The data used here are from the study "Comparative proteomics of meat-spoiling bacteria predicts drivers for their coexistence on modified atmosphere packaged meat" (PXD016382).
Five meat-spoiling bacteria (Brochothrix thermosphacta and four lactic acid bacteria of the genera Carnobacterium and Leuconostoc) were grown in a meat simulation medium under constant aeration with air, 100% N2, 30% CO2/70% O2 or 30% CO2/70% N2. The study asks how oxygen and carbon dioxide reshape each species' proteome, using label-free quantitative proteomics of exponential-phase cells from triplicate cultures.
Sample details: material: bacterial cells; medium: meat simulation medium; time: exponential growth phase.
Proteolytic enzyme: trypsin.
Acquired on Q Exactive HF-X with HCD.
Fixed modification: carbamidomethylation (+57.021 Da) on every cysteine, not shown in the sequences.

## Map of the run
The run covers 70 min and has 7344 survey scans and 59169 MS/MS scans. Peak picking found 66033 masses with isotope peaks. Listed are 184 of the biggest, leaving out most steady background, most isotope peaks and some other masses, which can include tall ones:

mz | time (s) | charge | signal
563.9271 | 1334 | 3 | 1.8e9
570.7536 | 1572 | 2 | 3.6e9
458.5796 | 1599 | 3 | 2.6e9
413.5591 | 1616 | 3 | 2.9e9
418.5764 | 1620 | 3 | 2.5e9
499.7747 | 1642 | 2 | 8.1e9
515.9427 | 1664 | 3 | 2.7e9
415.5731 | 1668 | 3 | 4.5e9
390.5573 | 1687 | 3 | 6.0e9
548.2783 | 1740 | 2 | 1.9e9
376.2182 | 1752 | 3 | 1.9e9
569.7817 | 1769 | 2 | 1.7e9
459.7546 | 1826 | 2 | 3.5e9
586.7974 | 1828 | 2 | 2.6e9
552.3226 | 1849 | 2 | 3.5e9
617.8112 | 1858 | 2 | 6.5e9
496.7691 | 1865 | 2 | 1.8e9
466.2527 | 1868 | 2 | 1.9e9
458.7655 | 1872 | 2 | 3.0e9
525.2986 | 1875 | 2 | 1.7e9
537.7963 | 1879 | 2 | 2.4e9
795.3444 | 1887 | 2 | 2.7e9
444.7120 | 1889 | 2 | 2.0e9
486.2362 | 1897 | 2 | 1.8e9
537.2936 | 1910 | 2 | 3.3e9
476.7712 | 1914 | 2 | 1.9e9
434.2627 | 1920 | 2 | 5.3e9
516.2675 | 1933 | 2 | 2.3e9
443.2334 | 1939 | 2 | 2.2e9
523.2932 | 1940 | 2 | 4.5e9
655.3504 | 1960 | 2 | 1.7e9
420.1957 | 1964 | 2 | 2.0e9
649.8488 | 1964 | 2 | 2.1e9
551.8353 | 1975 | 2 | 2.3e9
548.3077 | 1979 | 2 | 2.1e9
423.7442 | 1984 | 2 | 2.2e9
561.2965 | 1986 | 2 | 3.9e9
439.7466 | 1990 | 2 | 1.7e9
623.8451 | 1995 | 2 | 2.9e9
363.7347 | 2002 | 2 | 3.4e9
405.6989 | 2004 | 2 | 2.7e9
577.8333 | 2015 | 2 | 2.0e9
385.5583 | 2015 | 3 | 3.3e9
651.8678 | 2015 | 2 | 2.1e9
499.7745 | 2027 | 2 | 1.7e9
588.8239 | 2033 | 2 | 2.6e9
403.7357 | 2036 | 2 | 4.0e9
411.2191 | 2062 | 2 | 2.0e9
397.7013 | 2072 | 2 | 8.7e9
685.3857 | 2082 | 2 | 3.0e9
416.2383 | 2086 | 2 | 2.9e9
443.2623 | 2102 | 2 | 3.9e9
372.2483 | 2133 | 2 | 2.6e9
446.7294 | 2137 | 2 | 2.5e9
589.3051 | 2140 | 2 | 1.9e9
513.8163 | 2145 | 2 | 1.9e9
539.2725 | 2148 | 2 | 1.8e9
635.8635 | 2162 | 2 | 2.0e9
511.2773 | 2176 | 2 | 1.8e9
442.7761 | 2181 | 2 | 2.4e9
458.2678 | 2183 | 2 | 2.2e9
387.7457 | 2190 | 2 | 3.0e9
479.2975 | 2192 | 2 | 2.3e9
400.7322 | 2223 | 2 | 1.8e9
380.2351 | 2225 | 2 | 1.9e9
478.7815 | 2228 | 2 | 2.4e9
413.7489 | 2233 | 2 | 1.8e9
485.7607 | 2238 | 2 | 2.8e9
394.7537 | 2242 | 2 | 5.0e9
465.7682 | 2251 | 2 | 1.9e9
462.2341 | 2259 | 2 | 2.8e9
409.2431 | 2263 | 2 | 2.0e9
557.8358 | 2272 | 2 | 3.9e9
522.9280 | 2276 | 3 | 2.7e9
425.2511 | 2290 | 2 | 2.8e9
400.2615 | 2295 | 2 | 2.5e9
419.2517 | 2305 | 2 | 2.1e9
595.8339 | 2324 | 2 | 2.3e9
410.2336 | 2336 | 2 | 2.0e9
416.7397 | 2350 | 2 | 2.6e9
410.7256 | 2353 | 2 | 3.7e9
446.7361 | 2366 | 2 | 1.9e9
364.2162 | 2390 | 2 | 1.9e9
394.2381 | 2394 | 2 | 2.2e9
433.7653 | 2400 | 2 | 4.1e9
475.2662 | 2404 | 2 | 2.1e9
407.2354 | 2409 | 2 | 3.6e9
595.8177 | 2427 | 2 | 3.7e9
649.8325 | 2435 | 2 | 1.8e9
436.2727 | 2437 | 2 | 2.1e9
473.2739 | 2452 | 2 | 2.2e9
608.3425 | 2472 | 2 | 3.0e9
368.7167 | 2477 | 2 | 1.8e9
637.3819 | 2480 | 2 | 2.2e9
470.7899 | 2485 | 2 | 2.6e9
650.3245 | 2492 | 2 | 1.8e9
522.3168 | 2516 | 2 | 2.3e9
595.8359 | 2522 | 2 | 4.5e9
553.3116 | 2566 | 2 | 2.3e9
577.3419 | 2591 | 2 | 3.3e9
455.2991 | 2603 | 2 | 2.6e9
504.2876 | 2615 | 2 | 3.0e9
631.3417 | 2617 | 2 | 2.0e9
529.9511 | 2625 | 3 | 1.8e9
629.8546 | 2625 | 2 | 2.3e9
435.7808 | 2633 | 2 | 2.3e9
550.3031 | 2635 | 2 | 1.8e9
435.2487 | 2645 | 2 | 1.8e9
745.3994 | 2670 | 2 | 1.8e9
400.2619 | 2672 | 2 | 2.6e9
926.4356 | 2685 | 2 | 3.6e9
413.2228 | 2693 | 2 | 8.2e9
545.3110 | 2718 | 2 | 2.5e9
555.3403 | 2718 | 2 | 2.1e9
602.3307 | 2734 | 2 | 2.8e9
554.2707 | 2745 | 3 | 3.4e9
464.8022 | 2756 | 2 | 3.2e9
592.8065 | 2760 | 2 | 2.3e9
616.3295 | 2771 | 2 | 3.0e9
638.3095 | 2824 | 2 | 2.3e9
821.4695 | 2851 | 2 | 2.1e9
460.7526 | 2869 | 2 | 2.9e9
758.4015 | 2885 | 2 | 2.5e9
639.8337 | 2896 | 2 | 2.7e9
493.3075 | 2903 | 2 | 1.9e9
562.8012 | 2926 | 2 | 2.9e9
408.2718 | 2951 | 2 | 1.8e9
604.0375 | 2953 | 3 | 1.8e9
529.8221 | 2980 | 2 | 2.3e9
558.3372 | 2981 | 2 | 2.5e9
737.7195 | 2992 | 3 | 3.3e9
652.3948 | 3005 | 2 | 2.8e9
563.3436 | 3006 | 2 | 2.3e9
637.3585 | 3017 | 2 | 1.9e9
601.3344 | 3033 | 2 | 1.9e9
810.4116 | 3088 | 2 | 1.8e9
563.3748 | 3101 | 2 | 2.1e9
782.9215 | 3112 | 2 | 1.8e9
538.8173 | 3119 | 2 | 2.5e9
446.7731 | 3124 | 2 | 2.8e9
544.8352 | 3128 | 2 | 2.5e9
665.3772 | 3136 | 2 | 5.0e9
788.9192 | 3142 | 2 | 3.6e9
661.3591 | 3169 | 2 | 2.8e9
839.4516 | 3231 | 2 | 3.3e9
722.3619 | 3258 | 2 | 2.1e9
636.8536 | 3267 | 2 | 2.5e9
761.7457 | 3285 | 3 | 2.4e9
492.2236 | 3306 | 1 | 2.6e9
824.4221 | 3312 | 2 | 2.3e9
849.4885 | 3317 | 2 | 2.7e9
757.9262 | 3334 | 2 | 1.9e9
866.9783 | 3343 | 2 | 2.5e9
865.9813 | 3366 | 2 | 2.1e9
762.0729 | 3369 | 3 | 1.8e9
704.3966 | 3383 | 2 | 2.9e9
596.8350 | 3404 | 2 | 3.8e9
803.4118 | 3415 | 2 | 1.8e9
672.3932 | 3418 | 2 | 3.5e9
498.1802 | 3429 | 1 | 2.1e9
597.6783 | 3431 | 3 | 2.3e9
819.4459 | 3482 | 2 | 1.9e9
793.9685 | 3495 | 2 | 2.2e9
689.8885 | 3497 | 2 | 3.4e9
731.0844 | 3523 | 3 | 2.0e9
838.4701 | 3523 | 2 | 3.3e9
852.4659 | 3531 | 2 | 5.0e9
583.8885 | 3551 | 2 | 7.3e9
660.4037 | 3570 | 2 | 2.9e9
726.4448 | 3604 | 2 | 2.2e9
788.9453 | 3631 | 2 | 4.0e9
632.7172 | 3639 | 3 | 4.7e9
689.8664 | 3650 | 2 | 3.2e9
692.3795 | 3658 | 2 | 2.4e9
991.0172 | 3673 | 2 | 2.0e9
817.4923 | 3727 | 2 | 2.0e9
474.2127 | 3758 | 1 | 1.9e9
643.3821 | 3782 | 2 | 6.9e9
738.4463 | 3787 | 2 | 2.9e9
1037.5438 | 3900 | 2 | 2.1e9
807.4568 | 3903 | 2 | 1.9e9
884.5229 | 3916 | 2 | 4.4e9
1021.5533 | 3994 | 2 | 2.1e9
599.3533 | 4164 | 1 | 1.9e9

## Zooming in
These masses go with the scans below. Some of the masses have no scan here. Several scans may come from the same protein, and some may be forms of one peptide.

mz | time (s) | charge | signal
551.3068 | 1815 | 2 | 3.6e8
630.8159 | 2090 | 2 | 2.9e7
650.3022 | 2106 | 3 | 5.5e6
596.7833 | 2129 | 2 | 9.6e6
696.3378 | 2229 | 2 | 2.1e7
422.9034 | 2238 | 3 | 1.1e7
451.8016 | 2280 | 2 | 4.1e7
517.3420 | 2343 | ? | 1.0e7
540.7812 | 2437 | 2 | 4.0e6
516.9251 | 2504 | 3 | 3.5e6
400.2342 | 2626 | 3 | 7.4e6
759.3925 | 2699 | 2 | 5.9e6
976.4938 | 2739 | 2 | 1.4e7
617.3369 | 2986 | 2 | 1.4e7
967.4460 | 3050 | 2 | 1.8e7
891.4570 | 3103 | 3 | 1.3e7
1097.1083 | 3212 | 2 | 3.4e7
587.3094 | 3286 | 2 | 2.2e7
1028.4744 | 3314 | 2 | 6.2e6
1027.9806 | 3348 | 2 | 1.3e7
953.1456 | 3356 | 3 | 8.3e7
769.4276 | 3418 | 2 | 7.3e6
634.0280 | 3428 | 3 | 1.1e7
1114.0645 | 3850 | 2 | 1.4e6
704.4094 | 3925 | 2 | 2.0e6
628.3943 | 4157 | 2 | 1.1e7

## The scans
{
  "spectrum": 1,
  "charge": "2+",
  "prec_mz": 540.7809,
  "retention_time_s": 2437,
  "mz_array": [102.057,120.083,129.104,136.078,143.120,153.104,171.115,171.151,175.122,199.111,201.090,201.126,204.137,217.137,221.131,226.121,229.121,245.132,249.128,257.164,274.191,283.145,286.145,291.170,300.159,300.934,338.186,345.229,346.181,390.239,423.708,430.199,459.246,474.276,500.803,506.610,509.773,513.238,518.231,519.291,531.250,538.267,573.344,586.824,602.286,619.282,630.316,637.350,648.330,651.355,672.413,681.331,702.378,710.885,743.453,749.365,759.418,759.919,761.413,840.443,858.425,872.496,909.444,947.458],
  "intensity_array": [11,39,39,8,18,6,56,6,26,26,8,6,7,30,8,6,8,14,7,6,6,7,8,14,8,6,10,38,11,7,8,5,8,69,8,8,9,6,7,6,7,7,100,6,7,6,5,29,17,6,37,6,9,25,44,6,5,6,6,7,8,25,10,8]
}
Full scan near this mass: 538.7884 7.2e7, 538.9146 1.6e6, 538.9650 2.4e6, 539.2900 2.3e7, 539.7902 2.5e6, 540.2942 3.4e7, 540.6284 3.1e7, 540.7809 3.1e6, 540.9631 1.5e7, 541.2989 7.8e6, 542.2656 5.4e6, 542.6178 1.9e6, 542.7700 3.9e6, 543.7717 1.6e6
Peak identities: 102.057: E immonium; 136.078: Y immonium; 143.120: a2; 153.104: b2-H2O; 171.115: b2; 175.122: y1; 286.145: b3; 338.186: y2; 681.331: y5; 909.444: y7
Proposed peptide: VADLVEDYR selected as M+1 [98%]
From: ATP-dependent DNA helicase RecG (recG, A0A2X0SE01)

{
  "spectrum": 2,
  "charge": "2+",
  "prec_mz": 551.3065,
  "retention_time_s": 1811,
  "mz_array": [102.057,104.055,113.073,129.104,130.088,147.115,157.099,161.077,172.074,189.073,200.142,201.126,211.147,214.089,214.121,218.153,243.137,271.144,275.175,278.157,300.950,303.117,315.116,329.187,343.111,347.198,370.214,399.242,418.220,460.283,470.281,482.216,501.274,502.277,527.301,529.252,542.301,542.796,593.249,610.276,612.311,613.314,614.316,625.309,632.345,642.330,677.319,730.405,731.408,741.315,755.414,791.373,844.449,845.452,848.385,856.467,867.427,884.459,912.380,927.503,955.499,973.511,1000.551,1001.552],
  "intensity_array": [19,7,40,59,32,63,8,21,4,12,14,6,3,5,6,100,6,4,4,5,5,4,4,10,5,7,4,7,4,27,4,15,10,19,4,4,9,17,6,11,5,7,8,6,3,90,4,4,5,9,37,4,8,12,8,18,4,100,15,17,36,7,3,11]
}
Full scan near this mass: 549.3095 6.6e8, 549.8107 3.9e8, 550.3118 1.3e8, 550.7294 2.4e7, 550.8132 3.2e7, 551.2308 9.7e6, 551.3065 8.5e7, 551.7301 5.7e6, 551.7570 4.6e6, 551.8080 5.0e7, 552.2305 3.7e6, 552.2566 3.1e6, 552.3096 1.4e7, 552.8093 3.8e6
Peak identities: 102.057: E immonium; 129.104: y1-H2O; 130.088: y1-NH3; 147.115: y1; 200.142: y2-H2O; 201.126: y2-NH3; 218.153: y2; 243.137: internal IE; 329.187: y3-H2O; 347.198: y3; 399.242: b3; 460.283: y4; 470.281: b4; 527.301: b5; 542.301: prec-H2O++; 542.796: prec-NH3++; 625.309: b6-NH3; 642.330: b6; 755.414: b7; 856.467: a8; 867.427: b8-NH3; 884.459: b8; 927.503: a9; 955.499: b9
Proposed peptide: RIEAGDLEAK [99%]
From: RNA polymerase sigma factor SigA (sigA, A0A1D2LHL7)

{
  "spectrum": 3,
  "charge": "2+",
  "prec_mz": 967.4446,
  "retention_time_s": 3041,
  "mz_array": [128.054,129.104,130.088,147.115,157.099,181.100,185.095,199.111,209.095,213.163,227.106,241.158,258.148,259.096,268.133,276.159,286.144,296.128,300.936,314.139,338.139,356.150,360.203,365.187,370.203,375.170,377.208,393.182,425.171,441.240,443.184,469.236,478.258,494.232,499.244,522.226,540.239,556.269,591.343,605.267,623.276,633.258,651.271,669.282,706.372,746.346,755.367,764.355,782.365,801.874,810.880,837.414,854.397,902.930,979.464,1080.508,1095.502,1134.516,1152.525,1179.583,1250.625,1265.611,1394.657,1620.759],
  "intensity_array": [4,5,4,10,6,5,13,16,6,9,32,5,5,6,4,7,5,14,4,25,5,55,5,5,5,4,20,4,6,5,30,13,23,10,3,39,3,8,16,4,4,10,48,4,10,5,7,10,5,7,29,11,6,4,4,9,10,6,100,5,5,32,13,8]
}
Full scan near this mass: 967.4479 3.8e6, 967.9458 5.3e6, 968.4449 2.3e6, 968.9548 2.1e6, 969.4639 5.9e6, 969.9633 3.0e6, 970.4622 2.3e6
Peak identities: 129.104: y1-H2O; 130.088: y1-NH3; 147.115: y1; 157.099: internal PS-CO; 185.095: internal PS; 199.111: a2; 209.095: b2-H2O; 227.106: b2; 258.148: y2-H2O; 259.096: internal EE; 276.159: y2; 286.144: a3; 296.128: b3-H2O; 314.139: b3; 338.139: internal PEE-H2O; 356.150: internal PEE; 377.208: y3; 393.182: b4-H2O; 443.184: internal SPEE; 469.236: internal PEEI; 478.258: y4; 522.226: b5-H2O; 540.239: b5; 591.343: y5; 651.271: b6-H2O; 669.282: b6; 706.372: y6; 764.355: b7-H2O; 782.365: b7; 801.874: y14-H2O++; 810.880: y14++; 837.414: y7; 854.397: y15++; 902.930: y16++; 1095.502: y9; 1134.516: y10-H2O; 1152.525: y10; 1265.611: y11; 1394.657: y12; 1620.759: y14
Proposed peptide: EPSPEEIGEEMDLTTEK [99%]
From: RNA polymerase sigma factor SigA (sigA, A0A1D2LHL7)

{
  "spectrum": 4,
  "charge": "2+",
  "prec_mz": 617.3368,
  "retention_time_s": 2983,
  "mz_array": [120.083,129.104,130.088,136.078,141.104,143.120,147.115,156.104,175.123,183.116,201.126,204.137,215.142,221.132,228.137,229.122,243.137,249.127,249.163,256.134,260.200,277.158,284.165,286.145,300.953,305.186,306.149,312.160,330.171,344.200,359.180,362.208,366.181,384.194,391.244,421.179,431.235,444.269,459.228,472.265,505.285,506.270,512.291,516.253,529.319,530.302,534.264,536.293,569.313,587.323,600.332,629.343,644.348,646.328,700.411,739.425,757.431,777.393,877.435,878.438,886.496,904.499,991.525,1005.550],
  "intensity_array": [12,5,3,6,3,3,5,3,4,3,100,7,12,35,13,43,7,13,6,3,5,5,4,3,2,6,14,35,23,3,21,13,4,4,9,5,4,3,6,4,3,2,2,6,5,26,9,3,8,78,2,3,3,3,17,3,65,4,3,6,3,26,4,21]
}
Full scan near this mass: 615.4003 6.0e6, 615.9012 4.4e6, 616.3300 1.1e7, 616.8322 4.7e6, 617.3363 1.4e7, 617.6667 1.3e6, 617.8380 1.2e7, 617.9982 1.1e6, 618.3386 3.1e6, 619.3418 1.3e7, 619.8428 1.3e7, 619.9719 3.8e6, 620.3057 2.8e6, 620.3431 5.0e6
Peak identities: 120.083: F immonium; 129.104: y1-H2O; 130.088: y1-NH3; 147.115: y1; 201.126: a2; 204.137: y2; 215.142: internal IT; 221.132: internal TF-CO; 228.137: internal GIG; 229.122: b2; 249.127: internal TF; 305.186: y3; 306.149: internal TFG; 312.160: b3-H2O; 330.171: b3; 344.200: y4-H2O; 362.208: y4; 384.194: internal PAGTG; 459.228: b4-H2O; 506.270: a5; 512.291: y6-H2O; 516.253: b5-H2O; 530.302: y6; 534.264: b5; 569.313: y7-H2O; 587.323: y7; 629.343: b6-H2O; 700.411: y8; 739.425: y9-H2O; 757.431: y9; 886.496: y10-H2O; 904.499: y10; 1005.550: y11
Proposed peptide: DITFGIGPAGTGK [99%]
From: PhoH-like protein (CNY62_09665, A0A1D2LDX6)

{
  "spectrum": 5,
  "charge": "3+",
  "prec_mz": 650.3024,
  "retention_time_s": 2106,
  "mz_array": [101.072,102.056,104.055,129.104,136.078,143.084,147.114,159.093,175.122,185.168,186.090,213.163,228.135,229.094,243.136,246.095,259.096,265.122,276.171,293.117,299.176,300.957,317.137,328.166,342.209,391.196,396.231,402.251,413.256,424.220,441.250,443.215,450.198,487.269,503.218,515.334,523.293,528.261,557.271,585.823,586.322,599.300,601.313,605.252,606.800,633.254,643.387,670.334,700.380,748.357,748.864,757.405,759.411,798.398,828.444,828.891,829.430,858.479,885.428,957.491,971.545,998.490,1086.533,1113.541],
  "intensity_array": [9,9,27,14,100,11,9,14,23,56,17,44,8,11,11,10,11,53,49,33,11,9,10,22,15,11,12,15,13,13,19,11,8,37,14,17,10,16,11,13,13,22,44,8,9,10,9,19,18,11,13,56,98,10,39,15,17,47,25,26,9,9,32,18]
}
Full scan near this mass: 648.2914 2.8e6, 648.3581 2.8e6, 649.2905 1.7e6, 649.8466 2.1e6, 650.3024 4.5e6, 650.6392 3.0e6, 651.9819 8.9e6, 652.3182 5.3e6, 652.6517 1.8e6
Peak identities: 101.072: Q immonium; 102.056: E immonium; 136.078: Y immonium; 175.122: y1; 265.122: a2; 276.171: y2; 293.117: b2; 391.196: y3; 443.215: y8++; 528.261: y4; 557.271: y10++; 599.300: y5; 606.800: y11++; 670.334: y6; 798.398: y7; 828.891: y15++; 885.428: y8; 998.490: y9; 1113.541: y10
Proposed peptide: YENNESVDLSQAAHDTR [99%]
From: ATP-dependent DNA helicase RecG (recG, A0A2X0SE01)

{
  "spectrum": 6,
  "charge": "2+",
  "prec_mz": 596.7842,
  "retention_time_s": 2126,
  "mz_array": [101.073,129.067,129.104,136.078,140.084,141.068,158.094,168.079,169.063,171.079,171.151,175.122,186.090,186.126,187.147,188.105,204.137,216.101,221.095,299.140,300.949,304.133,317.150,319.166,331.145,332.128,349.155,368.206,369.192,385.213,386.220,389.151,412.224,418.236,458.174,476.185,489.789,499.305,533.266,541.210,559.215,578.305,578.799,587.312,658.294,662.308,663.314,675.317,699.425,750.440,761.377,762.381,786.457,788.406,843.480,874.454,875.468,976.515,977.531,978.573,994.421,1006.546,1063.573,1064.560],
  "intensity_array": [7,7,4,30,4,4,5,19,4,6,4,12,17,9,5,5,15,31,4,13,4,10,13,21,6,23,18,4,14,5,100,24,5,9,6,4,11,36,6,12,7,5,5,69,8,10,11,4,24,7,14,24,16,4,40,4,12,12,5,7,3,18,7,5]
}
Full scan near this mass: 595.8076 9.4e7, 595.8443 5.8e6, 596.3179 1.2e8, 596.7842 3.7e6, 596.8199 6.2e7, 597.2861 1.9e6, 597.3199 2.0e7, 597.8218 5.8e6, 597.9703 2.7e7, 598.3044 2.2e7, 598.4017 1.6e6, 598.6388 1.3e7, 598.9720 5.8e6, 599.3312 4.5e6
Peak identities: 158.094: y1-NH3; 171.151: a2; 175.122: y1; 994.421: y8
Proposed peptide: VVNEICGDMR [60%] / anything else [40%]
From: ATP-dependent DNA helicase RecG (recG, A0A2X0SE01), if the peptide is right

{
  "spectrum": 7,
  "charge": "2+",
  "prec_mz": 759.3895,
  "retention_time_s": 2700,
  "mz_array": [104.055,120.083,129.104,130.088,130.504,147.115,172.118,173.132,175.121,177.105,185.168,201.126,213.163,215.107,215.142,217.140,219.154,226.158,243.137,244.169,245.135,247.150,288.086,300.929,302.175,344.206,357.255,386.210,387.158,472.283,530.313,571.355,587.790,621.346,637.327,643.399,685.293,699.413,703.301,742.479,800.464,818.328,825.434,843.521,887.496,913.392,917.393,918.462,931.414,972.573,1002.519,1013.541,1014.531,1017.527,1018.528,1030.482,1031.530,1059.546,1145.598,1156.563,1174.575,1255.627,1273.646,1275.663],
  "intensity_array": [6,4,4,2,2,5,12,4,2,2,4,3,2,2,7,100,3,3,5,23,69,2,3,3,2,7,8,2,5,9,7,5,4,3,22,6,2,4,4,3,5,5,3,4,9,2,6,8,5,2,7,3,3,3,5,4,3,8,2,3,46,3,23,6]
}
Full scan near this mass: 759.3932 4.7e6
Peak identities: 104.055: M immonium; 129.104: y1-H2O; 130.088: y1-NH3; 147.115: y1; 185.168: internal IV-CO; 213.163: internal IV; 215.107: internal VN[+0.9840]; 217.140: a2; 226.158: y2-H2O; 244.169: y2; 245.135: b2; 288.086: internal N[+0.9840]GD; 344.206: b3; 357.255: y3; 387.158: internal VN[+0.9840]GD; 472.283: y4; 571.355: y5; 587.790: y11++; 637.327: y12++; 699.413: y6; 800.464: y7; 887.496: y8; 1002.519: y9; 1059.546: y10; 1156.563: y11-H2O; 1174.575: y11; 1255.627: y12-H2O; 1273.646: y12
Proposed peptide: MIVN[+0.9840]GDSTQVDLPK [99%]
From: PhoH-like protein (CNY62_09665, A0A1D2LDX6)

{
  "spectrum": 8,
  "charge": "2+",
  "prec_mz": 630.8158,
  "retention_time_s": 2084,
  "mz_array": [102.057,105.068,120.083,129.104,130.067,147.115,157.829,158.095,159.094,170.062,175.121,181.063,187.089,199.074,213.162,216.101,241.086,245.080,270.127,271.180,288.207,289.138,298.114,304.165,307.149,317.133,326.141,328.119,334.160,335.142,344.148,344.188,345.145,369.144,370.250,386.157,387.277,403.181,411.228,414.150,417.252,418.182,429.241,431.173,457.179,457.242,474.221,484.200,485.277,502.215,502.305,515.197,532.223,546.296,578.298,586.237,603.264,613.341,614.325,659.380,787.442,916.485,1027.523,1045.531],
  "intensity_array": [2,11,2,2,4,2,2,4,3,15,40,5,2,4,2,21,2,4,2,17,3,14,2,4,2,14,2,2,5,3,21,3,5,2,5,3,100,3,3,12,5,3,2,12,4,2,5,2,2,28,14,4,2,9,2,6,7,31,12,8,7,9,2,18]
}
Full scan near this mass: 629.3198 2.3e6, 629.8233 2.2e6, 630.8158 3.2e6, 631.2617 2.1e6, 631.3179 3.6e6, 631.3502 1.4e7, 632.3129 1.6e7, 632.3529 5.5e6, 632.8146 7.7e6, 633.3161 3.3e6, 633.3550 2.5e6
Peak identities: 102.057: E immonium; 158.095: y1-NH3; 175.121: y1; 199.074: b2-NH3; 216.101: b2; 304.165: y2; 328.119: b3-NH3; 345.145: b3; 417.252: y3; 546.296: y4; 578.298: y9-H2O++; 659.380: y5; 787.442: y6; 916.485: y7; 1027.523: y8-H2O; 1045.531: y8
Proposed peptide: SQEEQIEIER [99%]
From: Putative iron-sulfur scaffold protein (BTBSAS_220035, A0A2X0QWM5)

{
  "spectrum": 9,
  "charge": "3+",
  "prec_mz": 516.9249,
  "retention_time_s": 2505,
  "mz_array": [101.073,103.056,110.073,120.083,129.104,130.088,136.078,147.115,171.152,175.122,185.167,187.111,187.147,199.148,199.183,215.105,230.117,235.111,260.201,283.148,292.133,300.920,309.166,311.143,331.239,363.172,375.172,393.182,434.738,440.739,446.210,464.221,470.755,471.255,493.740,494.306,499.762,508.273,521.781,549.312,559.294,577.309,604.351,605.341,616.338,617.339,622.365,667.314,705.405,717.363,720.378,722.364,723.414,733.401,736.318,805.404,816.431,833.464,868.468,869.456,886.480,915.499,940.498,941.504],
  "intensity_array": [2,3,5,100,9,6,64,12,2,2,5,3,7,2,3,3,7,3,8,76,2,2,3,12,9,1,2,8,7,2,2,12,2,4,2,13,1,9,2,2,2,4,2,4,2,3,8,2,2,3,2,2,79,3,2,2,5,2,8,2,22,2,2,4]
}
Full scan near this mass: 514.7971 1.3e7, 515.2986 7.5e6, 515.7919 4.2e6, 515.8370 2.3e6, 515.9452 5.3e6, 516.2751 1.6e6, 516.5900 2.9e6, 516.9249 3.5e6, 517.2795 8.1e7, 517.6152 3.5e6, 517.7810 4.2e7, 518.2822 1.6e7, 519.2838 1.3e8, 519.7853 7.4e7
Peak identities: none made
Proposed peptide: unidentified

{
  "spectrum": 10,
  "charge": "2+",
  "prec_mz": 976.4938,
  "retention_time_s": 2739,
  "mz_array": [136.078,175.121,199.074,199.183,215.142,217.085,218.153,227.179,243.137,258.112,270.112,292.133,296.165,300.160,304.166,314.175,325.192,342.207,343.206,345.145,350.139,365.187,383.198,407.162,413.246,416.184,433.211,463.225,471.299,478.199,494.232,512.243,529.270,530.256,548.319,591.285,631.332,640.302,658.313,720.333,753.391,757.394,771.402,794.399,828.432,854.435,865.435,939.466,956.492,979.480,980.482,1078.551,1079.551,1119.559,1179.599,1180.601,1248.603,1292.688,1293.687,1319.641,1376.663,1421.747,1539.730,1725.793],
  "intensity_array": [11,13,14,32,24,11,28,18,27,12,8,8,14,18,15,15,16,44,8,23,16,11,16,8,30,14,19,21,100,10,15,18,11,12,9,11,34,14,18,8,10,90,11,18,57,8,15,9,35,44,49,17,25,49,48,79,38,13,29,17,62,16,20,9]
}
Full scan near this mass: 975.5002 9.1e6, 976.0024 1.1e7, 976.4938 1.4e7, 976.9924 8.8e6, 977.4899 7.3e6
Peak identities: 136.078: Y immonium; 175.121: y1; 199.183: a2; 227.179: b2; 258.112: internal GAE; 292.133: internal AYG; 300.160: internal IDA; 304.166: y2; 325.192: internal PNI; 342.207: b3; 350.139: internal DAY; 407.162: internal DAYG; 413.246: b4; 416.184: y3-NH3; 433.211: y3; 463.225: internal IDAY; 529.270: y4-NH3; 757.394: y6; 828.432: y7; 939.466: y8-NH3; 956.492: y8; 1119.559: y9; 1248.603: y10; 1319.641: y11; 1376.663: y12; 1539.730: y13; 1725.793: y15
Proposed peptide: IIDAYGAEYQAPNIEER [90%]
From: PhoH-like protein (CNY62_09665, A0A1D2LDX6)

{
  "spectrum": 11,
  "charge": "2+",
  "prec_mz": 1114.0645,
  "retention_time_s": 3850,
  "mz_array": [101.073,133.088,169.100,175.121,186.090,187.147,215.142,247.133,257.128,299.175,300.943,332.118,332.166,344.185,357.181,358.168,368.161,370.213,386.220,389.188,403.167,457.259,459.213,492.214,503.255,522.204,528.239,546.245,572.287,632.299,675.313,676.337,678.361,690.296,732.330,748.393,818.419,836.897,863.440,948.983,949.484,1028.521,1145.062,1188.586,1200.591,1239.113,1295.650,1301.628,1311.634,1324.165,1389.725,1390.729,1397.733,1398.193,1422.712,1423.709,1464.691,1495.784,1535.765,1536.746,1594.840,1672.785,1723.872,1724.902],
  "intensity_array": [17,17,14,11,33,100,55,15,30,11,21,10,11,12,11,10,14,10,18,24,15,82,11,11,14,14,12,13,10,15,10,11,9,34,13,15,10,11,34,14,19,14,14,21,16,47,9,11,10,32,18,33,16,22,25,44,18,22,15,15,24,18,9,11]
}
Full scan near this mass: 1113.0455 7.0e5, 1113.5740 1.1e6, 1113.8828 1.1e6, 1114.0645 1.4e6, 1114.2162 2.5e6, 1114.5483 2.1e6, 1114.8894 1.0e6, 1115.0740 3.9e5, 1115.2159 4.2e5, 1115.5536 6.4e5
Peak identities: 101.073: Q immonium; 247.133: y2; 357.181: y3-H2O; 358.168: y3-NH3; 403.167: b3-H2O; 492.214: b4; 503.255: y5; 632.299: y6; 676.337: b6; 748.393: b14++; 818.419: b8; 1028.521: b10-H2O; 1311.634: b12; 1390.729: y13-H2O; 1495.784: b14; 1594.840: b15; 1723.872: b16
Proposed peptide: EYQALAAAVEHQLAVEAGQLD selected as M+1 [65%] / anything else [35%]
From: ATP-dependent DNA helicase RecG (recG, A0A2X0SE01), if the peptide is right

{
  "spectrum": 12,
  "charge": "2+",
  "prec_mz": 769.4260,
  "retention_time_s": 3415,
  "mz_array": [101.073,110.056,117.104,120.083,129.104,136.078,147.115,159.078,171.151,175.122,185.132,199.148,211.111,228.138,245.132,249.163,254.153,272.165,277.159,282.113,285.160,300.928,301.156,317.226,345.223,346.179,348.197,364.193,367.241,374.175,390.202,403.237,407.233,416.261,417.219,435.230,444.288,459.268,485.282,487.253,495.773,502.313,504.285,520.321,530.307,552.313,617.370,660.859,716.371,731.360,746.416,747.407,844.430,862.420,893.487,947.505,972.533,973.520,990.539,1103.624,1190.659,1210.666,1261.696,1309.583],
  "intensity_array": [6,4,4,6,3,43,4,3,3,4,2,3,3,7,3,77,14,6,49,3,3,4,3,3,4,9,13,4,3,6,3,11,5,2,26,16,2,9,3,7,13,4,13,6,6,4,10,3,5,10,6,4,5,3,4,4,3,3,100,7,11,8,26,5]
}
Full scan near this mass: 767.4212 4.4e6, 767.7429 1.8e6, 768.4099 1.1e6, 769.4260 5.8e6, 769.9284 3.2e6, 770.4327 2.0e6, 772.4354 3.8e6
Peak identities: 101.073: Q immonium; 120.083: F immonium; 129.104: y1-H2O; 136.078: Y immonium; 147.115: y1; 159.078: internal AS; 185.132: internal IA; 245.132: internal PF; 249.163: a2; 254.153: internal IAS-H2O; 272.165: internal IAS; 277.159: b2; 348.197: b3; 374.175: internal PFE; 403.237: y4; 407.233: a4; 417.219: b4-H2O; 435.230: b4; 487.253: y5-NH3; 495.773: y9++; 504.285: y5; 530.307: b5-H2O; 552.313: y10++; 617.370: y6; 746.416: y7; 893.487: y8; 972.533: y9-H2O; 973.520: y9-NH3; 990.539: y9; 1103.624: y10; 1190.659: y11; 1261.696: y12
Proposed peptide: YIASLPFELTGAQK [99%]
From: ATP-dependent DNA helicase RecG (recG, A0A2X0SE01)

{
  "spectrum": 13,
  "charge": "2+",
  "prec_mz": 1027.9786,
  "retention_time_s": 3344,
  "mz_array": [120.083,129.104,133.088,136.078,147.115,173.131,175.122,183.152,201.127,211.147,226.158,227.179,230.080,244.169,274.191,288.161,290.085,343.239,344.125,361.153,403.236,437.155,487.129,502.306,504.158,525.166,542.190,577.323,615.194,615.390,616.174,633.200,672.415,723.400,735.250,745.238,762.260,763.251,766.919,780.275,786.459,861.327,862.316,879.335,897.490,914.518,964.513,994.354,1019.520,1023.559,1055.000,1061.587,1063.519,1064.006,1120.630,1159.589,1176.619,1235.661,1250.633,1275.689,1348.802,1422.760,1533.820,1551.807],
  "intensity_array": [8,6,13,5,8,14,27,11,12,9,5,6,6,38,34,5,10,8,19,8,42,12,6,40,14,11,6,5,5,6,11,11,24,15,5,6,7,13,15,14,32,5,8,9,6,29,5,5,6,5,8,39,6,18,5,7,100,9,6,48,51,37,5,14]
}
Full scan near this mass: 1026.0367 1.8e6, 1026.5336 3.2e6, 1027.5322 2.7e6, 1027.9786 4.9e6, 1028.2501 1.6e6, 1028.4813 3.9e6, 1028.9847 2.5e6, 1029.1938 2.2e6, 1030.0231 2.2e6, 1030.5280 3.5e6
Peak identities: 120.083: F immonium; 175.122: y1; 230.080: b3; 274.191: y2; 290.085: internal CE; 344.125: b4; 403.236: y3; 437.155: internal CEF; 487.129: b5-NH3; 502.306: y4; 504.158: b5; 615.194: b6-H2O; 615.390: y5; 616.174: b6-NH3; 633.200: b6; 672.415: y6; 762.260: b7-H2O; 763.251: b7-NH3; 780.275: b7; 786.459: y7; 861.327: b8-H2O; 862.316: b8-NH3; 879.335: b8; 897.490: y8-NH3; 914.518: y8; 1061.587: y9; 1159.589: y10-NH3; 1176.619: y10; 1275.689: y11; 1422.760: y12; 1551.807: y13
Proposed peptide: DGGNCEFVDFQNGIVEVR [99%]
From: Putative iron-sulfur scaffold protein (BTBSAS_220035, A0A2X0QWM5)

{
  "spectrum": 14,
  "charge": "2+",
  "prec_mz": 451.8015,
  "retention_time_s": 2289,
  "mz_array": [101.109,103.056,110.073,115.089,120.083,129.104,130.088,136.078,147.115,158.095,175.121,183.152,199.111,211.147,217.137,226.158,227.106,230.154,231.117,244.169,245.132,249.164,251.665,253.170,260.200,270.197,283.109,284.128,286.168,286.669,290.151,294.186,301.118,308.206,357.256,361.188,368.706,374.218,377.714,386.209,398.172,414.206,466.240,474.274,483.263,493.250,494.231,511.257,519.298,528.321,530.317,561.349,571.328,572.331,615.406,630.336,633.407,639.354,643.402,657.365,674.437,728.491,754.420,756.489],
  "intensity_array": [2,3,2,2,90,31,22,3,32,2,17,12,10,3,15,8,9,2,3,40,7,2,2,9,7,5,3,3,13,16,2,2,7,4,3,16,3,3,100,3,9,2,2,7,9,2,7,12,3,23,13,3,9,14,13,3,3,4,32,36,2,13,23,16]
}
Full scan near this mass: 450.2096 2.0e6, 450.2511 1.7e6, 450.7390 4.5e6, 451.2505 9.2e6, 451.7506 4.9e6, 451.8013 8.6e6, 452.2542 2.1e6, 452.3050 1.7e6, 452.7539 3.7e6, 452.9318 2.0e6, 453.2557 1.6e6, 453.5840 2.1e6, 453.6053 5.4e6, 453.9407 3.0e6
Peak identities: 101.109: K immonium; 129.104: y1-H2O; 130.088: y1-NH3; 136.078: Y immonium; 147.115: y1; 253.170: b2-NH3; 260.200: y2; 270.197: b2; 530.317: b4; 615.406: a5; 633.407: y5; 643.402: b5; 728.491: a6; 756.489: b6
Proposed peptide: LRPYLLK [90%]
From: Putative iron-sulfur scaffold protein (BTBSAS_220035, A0A2X0QWM5)
Looks chimeric with: FPEGNLPK (2+), giving 244.169: y2; 245.132: b2; 357.256: y3; 528.321: y5; 657.365: y6; 754.420: y7

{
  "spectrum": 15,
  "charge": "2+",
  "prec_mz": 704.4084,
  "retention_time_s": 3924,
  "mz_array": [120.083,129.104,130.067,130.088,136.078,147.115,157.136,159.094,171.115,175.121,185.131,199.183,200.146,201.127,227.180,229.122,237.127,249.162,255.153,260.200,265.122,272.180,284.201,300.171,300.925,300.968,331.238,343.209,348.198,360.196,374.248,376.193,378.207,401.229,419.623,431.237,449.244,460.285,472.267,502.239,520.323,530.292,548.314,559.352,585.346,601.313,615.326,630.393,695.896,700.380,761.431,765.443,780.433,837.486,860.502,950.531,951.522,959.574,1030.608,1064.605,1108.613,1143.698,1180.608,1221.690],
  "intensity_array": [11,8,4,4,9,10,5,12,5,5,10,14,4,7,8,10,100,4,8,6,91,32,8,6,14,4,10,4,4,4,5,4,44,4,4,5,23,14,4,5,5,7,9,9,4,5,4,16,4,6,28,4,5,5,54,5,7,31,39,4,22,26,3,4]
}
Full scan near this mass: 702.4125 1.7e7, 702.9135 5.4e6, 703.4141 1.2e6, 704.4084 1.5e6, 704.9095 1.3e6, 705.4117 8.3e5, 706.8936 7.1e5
Peak identities: 129.104: y1-H2O; 130.088: y1-NH3; 136.078: Y immonium; 147.115: y1; 157.136: internal LA-CO; 171.115: internal AV; 185.131: internal LA; 201.127: internal VE-CO; 229.122: internal VE; 237.127: a2; 260.200: y2; 265.122: b2; 284.201: internal LAV; 331.238: y3; 348.198: internal YLA; 360.196: b3-H2O; 378.207: b3; 401.229: internal AVVM; 431.237: b4-H2O; 449.244: b4; 460.285: y4; 520.323: a5; 548.314: b5; 559.352: y5; 630.393: y6; 695.896: prec-NH3++; 761.431: y7; 860.502: y8; 959.574: y9; 1030.608: y10; 1143.698: y11
Proposed peptide: TYLAVVMAVEALK [99%]
From: PhoH-like protein (CNY62_09665, A0A1D2LDX6)

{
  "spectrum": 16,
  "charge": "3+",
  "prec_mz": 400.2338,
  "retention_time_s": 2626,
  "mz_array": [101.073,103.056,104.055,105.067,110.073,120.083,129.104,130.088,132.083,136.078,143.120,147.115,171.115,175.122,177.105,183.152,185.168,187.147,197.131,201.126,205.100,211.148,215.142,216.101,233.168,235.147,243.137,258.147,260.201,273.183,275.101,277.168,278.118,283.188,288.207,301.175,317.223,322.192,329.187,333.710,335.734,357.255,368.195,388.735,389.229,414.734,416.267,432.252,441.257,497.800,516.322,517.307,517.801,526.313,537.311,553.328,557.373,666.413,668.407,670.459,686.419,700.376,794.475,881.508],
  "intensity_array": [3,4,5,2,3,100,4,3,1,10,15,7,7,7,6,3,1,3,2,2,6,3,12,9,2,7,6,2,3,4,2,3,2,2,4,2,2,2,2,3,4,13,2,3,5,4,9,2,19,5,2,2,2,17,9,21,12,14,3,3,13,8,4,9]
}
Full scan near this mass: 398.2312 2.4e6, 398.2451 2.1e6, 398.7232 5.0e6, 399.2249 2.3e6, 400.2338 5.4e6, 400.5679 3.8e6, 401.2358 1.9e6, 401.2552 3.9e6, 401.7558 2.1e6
Peak identities: 101.073: Q immonium; 110.073: H immonium; 120.083: F immonium; 143.120: internal GL-CO; 171.115: internal GL; 175.122: y1; 177.105: a2; 201.126: internal LS; 205.100: b2; 216.101: internal SQ; 258.147: internal GLS; 277.168: y4++; 288.207: y2; 329.187: internal LSQ; 333.710: y5++; 389.229: y6-NH3++; 416.267: y3; 432.252: y7-H2O++; 441.257: y7++; 497.800: y8++; 517.307: y9-H2O++; 517.801: y9-NH3++; 526.313: y9++; 553.328: y4; 666.413: y5; 794.475: y6; 881.508: y7
Proposed peptide: FGLSQLHQLR [99%]
From: ATP-dependent DNA helicase RecG (recG, A0A2X0SE01)

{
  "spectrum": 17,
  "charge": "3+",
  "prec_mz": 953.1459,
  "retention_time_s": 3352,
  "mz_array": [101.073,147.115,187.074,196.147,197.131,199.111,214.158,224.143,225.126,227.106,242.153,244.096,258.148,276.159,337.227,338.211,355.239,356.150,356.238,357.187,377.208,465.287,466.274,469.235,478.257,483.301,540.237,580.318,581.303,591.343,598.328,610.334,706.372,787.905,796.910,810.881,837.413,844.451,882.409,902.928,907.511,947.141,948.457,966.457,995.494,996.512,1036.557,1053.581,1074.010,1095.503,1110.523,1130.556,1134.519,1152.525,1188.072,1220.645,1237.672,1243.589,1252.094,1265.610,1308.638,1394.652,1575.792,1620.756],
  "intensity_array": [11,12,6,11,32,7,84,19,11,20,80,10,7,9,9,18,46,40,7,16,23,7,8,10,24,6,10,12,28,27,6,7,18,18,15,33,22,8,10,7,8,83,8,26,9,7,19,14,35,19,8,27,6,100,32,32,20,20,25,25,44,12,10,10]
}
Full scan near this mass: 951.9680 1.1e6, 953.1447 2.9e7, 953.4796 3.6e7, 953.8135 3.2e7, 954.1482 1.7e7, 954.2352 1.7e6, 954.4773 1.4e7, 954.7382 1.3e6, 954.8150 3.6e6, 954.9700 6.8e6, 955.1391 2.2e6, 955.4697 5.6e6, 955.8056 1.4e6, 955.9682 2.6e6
Compared with scan 3, the neutral mass is about 923.54 Da heavier. Shared peaks include scan 3's y7, y9, y10, y11, y12, y14, y14++ and y16++. Shifted by that mass: scan 3's b3 to 1237.672 (b11 here).
Peak identities: 101.073: a1; 147.115: y1; 187.074: internal GE; 199.111: internal EP-CO; 214.158: a2; 224.143: b2-H2O; 225.126: b2-NH3; 227.106: internal EP; 242.153: b2; 244.096: internal QD; 258.148: y2-H2O; 276.159: y2; 337.227: b3-H2O; 338.211: b3-NH3; 355.239: b3; 356.150: internal PEE; 377.208: y3; 465.287: b4-H2O; 466.274: b4-NH3; 469.235: internal PEEI; 478.257: y4; 483.301: b4; 540.237: internal PSPEE; 580.318: b5-H2O; 581.303: b5-NH3; 591.343: y5; 598.328: b5; 610.334: b11-H2O++; 706.372: y6; 787.905: b14-H2O++; 796.910: b14++; 810.881: y14++; 837.413: y7; 844.451: b15-H2O++; 902.928: y16++; 907.511: b8-NH3; 947.141: prec-H2O+++; 966.457: y8; 1036.557: b9-NH3; 1053.581: b9; 1074.010: y19++; 1095.503: y9; 1130.556: y20++; 1134.519: y10-H2O; 1152.525: y10; 1188.072: y21++; 1220.645: b11-NH3; 1237.672: b11; 1243.589: y22-NH3++; 1252.094: y22++; 1265.610: y11; 1308.638: y23++; 1394.652: y12; 1575.792: b14-NH3; 1620.756: y14
Proposed peptide: QLLQDLGREPSPEEIGEEMDLTTEK [99%]
From: RNA polymerase sigma factor SigA (sigA, A0A1D2LHL7)

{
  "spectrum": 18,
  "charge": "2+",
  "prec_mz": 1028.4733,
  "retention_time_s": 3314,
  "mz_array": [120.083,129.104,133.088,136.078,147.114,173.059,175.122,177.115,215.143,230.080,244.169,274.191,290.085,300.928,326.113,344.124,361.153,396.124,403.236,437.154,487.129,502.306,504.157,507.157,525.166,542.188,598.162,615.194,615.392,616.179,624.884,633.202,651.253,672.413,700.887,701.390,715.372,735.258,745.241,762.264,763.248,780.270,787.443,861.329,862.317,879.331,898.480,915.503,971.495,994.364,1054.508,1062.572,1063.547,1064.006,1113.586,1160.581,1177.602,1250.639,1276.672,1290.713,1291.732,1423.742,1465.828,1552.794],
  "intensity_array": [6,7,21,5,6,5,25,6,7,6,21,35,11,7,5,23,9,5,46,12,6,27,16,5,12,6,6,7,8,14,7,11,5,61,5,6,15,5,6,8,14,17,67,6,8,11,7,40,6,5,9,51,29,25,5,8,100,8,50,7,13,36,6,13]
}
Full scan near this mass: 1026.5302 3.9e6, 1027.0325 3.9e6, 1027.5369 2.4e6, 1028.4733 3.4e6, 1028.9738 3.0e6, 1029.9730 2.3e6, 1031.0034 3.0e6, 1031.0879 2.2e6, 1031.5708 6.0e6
Relative to scan 13, this peptide measures about 0.99 Da heavier. Shared peaks include scan 13's b6, b7, y1, y2, y3, y4, y5 and y6. Shifted by that mass: scan 13's y7 to 787.443, y8 to 915.503, y9 to 1062.572, y10 to 1177.602, y11 to 1276.672.
Peak identities: 120.083: F immonium; 173.059: b2; 175.122: y1; 230.080: b3; 274.191: y2; 290.085: internal CE; 326.113: b4-H2O; 344.124: b4; 403.236: y3; 437.154: internal CEF; 487.129: b5-NH3; 502.306: y4; 504.157: b5; 615.194: b6-H2O; 615.392: y5; 616.179: b6-NH3; 633.202: b6; 672.413: y6; 762.264: b7-H2O; 763.248: b7-NH3; 780.270: b7; 787.443: y7; 861.329: b8-H2O; 862.317: b8-NH3; 898.480: y8-NH3; 915.503: y8; 994.364: b9; 1062.572: y9; 1160.581: y10-NH3; 1177.602: y10; 1276.672: y11; 1423.742: y12; 1552.794: y13
Proposed peptide: DGGNCEFVDFQN[+0.9840]GIVEVR [99%]
From: Putative iron-sulfur scaffold protein (BTBSAS_220035, A0A2X0QWM5)

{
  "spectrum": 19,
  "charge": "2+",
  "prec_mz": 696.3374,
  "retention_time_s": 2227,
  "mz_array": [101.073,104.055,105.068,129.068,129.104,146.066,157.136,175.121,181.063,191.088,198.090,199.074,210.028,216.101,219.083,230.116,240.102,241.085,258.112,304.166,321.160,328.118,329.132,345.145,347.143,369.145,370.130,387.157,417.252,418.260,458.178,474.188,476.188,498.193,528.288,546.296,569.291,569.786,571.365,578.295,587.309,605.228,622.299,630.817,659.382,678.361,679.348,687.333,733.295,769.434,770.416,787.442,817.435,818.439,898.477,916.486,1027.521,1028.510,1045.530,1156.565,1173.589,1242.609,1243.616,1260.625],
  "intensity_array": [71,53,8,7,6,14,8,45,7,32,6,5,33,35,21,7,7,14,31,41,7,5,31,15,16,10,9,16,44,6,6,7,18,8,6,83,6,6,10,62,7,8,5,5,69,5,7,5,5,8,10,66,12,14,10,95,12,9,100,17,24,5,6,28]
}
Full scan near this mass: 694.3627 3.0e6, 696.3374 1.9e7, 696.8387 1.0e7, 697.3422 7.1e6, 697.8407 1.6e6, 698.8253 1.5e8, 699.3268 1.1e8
Against scan 8, this peptide measures about 131.04 Da heavier. Recurring here: scan 8's y1, y2, y3, y4, y5, y6, y7 and y8. Moved by the same mass: scan 8's b2 to 347.143 (b3 here), b3 to 476.188 (b4 here).
Peak identities: 101.073: Q immonium; 104.055: M immonium; 175.121: y1; 191.088: a2; 198.090: internal SQ-H2O; 216.101: internal SQ; 219.083: b2; 230.116: internal QE-CO; 240.102: internal QE-H2O; 258.112: internal QE; 304.166: y2; 329.132: b3-H2O; 345.145: internal SQE; 347.143: b3; 369.145: internal QEE-H2O; 387.157: internal QEE; 417.252: y3; 458.178: b4-H2O; 474.188: internal SQEE; 476.188: b4; 528.288: y4-H2O; 546.296: y4; 578.295: y9-H2O++; 605.228: b5; 622.299: y10-NH3++; 630.817: y10++; 659.382: y5; 687.333: prec-H2O++; 733.295: b6; 769.434: y6-H2O; 770.416: y6-NH3; 787.442: y6; 898.477: y7-H2O; 916.486: y7; 1027.521: y8-H2O; 1028.510: y8-NH3; 1045.530: y8; 1156.565: y9-NH3; 1173.589: y9; 1242.609: y10-H2O; 1243.616: y10-H2O iso1; 1260.625: y10
Proposed peptide: MSQEEQIEIER [99%]
From: Putative iron-sulfur scaffold protein (BTBSAS_220035, A0A2X0QWM5)

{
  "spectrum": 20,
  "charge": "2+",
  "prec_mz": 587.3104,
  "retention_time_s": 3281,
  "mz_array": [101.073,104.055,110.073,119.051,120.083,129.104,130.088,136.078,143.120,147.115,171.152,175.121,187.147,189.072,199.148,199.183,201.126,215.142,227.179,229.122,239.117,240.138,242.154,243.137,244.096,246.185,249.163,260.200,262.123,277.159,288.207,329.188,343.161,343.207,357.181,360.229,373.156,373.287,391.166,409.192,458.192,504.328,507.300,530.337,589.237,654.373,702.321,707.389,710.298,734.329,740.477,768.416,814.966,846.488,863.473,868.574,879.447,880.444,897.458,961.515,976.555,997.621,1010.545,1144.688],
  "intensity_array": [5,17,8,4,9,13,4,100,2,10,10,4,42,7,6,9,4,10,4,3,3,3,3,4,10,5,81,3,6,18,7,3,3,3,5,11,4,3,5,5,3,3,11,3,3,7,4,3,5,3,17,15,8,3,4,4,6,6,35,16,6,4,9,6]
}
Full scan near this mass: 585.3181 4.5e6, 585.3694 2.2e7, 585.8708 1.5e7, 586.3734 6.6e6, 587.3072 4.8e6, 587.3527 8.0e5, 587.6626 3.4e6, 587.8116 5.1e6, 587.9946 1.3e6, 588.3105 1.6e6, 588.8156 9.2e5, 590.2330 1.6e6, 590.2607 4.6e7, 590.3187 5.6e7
Peak identities: 120.083: F immonium; 129.104: y1-H2O; 130.088: y1-NH3; 136.078: Y immonium; 147.115: y1; 215.142: internal LE-CO; 243.137: internal LE; 244.096: internal EN; 246.185: y2; 249.163: a2; 262.123: internal NF; 277.159: b2; 343.207: y3-NH3; 357.181: internal LEN; 360.229: y3; 373.156: internal ENF-H2O; 391.166: internal ENF; 409.192: internal NFF; 507.300: y4; 654.373: y5; 768.416: y6; 879.447: y7-H2O; 880.444: y7-H2O iso1; 897.458: y7; 1010.545: y8
Proposed peptide: YLENFFNVK [99%]
From: PhoH-like protein (CNY62_09665, A0A1D2LDX6)

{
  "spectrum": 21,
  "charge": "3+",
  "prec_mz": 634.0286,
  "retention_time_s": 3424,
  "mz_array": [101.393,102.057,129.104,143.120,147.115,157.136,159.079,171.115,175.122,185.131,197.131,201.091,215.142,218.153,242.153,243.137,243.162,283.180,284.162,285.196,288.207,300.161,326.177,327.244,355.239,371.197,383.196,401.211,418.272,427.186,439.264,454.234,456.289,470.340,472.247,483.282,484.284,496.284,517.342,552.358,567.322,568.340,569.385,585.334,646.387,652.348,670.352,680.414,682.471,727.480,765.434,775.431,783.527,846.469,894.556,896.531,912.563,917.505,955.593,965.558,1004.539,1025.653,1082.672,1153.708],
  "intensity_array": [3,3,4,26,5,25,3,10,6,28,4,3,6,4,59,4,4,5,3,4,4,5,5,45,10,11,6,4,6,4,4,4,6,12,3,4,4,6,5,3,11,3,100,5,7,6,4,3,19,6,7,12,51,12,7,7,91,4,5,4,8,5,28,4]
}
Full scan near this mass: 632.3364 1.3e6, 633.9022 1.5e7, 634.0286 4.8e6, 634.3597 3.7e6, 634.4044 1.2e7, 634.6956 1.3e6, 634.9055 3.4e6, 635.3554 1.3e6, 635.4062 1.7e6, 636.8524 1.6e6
Peak identities: 102.057: a1; 129.104: y1-H2O; 147.115: y1; 215.142: a2; 218.153: y2; 243.137: b2; 300.161: b3; 418.272: y4; 483.282: b9-H2O++; 517.342: y5; 646.387: y6; 652.348: b6-H2O; 765.434: b7-H2O; 775.431: y7; 846.469: y8; 896.531: b8; 917.505: y9; 965.558: b9-H2O; 1004.539: y10
Proposed peptide: EIGRVDLLSAAEEVSLAK [90%]
From: RNA polymerase sigma factor SigA (sigA, A0A1D2LHL7)

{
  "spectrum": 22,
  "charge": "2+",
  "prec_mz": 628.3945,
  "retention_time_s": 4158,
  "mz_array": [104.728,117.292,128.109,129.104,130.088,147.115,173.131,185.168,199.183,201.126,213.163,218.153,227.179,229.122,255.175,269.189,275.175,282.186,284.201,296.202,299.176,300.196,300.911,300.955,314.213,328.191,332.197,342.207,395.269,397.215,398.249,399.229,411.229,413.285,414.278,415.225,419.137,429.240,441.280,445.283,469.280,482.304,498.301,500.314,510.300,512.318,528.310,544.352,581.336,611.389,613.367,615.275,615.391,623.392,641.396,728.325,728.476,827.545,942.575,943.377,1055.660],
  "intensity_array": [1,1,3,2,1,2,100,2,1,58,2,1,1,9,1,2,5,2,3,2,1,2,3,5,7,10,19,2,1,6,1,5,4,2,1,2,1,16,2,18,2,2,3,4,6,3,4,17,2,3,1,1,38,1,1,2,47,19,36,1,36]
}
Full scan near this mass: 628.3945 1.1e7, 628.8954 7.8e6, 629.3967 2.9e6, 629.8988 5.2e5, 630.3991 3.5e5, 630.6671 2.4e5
Peak identities: 129.104: y1-H2O; 130.088: y1-NH3; 147.115: y1; 173.131: a2; 185.168: internal VL-CO; 199.183: internal IL-CO; 201.126: b2; 213.163: internal VL; 218.153: y2; 227.179: internal IL; 229.122: internal LD; 275.175: y3; 284.201: internal VLA; 296.202: b3-H2O; 299.176: internal IGGA; 314.213: b3; 328.191: internal LDV; 332.197: y4; 342.207: internal ILD; 399.229: internal DVLA; 411.229: b4-H2O; 414.278: y9++; 429.240: b4; 445.283: y5; 500.314: a5; 510.300: b5-H2O; 528.310: b5; 544.352: y6; 615.391: y7; 641.396: b6; 728.476: y8; 827.545: y9; 942.575: y10; 1055.660: y11
Proposed peptide: SILDVLAVIGGAK [99%]
From: ABC transporter ATP-binding protein (bceA, A0A1D2L1R2)

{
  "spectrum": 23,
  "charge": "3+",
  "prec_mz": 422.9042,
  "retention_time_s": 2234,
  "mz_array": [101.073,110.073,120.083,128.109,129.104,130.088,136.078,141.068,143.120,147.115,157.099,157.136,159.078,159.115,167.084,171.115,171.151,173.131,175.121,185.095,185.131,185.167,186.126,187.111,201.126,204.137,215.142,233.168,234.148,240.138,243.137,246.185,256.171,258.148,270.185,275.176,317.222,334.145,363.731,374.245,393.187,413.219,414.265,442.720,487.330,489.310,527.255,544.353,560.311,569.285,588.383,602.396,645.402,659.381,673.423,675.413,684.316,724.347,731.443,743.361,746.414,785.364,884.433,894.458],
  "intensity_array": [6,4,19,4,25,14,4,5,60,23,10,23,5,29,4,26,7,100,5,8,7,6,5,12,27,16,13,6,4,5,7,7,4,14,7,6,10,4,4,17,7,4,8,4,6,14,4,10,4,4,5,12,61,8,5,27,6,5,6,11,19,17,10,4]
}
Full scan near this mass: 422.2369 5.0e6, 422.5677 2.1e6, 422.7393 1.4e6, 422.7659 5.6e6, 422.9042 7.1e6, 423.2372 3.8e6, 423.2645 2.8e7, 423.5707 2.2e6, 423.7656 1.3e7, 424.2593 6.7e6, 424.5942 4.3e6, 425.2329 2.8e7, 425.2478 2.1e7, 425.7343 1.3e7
Peak identities: 101.073: Q immonium; 110.073: H immonium; 143.120: a2; 171.115: b2; 175.121: y1; 334.145: y5-NH3++; 393.187: y6++; 442.720: y7++; 569.285: y4; 684.316: y5; 785.364: y6; 884.433: y7
Proposed peptide: LGLVVTDEQHR [99%]
From: ATP-dependent DNA helicase RecG (recG, A0A2X0SE01)

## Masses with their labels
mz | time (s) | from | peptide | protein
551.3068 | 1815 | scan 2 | RIEAGDLEAK | sigA
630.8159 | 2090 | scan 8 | SQEEQIEIER | Putative iron-sulfur scaffold protein (A0A2X0QWM5)
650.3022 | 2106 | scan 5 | YENNESVDLSQAAHDTR | recG
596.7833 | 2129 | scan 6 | VVNEICGDMR (uncertain) | recG, if the peptide is right
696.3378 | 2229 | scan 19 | MSQEEQIEIER | Putative iron-sulfur scaffold protein (A0A2X0QWM5)
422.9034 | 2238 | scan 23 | LGLVVTDEQHR | recG
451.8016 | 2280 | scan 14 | LRPYLLK | Putative iron-sulfur scaffold protein (A0A2X0QWM5)
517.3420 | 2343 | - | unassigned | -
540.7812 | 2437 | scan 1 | VADLVEDYR selected as M+1 | recG
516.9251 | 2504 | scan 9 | unassigned | -
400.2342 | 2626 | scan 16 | FGLSQLHQLR | recG
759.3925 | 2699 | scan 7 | MIVN[+0.9840]GDSTQVDLPK | PhoH-like protein (A0A1D2LDX6)
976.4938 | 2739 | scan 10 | IIDAYGAEYQAPNIEER | PhoH-like protein (A0A1D2LDX6)
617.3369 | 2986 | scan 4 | DITFGIGPAGTGK | PhoH-like protein (A0A1D2LDX6)
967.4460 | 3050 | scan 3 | EPSPEEIGEEMDLTTEK | sigA
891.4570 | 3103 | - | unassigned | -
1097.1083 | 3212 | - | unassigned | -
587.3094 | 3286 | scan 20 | YLENFFNVK | PhoH-like protein (A0A1D2LDX6)
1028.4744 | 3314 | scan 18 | DGGNCEFVDFQN[+0.9840]GIVEVR | Putative iron-sulfur scaffold protein (A0A2X0QWM5)
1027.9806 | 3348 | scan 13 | DGGNCEFVDFQNGIVEVR | Putative iron-sulfur scaffold protein (A0A2X0QWM5)
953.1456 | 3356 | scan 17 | QLLQDLGREPSPEEIGEEMDLTTEK | sigA
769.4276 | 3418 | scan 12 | YIASLPFELTGAQK | recG
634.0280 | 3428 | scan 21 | EIGRVDLLSAAEEVSLAK | sigA
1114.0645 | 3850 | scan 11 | EYQALAAAVEHQLAVEAGQLD selected as M+1 (uncertain) | recG, if the peptide is right
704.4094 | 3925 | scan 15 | TYLAVVMAVEALK | PhoH-like protein (A0A1D2LDX6)
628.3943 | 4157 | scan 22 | SILDVLAVIGGAK | bceA

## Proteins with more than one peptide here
- Scans 1, 5, 12, 16 and 23: 5 peptides of ATP-dependent DNA helicase RecG (recG, A0A2X0SE01). These scans cover residues 43-59, 254-267, 384-394, 562-571 and 636-644 of its 686 residues. Scans 6 and 11 may belong here too.
- Scans 2, 3, 17 and 21: 4 peptides of RNA polymerase sigma factor SigA (sigA, A0A1D2LHL7). These scans cover residues 99-126 and 219-243 of its 362 residues.
- Scans 4, 7, 10, 15 and 20: 5 peptides of PhoH-like protein (CNY62_09665, A0A1D2LDX6). These scans cover residues 33-41, 133-158, 262-275 and 313-329 of its 336 residues.
- Scans 8, 13, 14, 18 and 19: 4 peptides of Putative iron-sulfur scaffold protein (BTBSAS_220035, A0A2X0QWM5). These scans cover residues 1-11 and 16-40 of its 77 residues.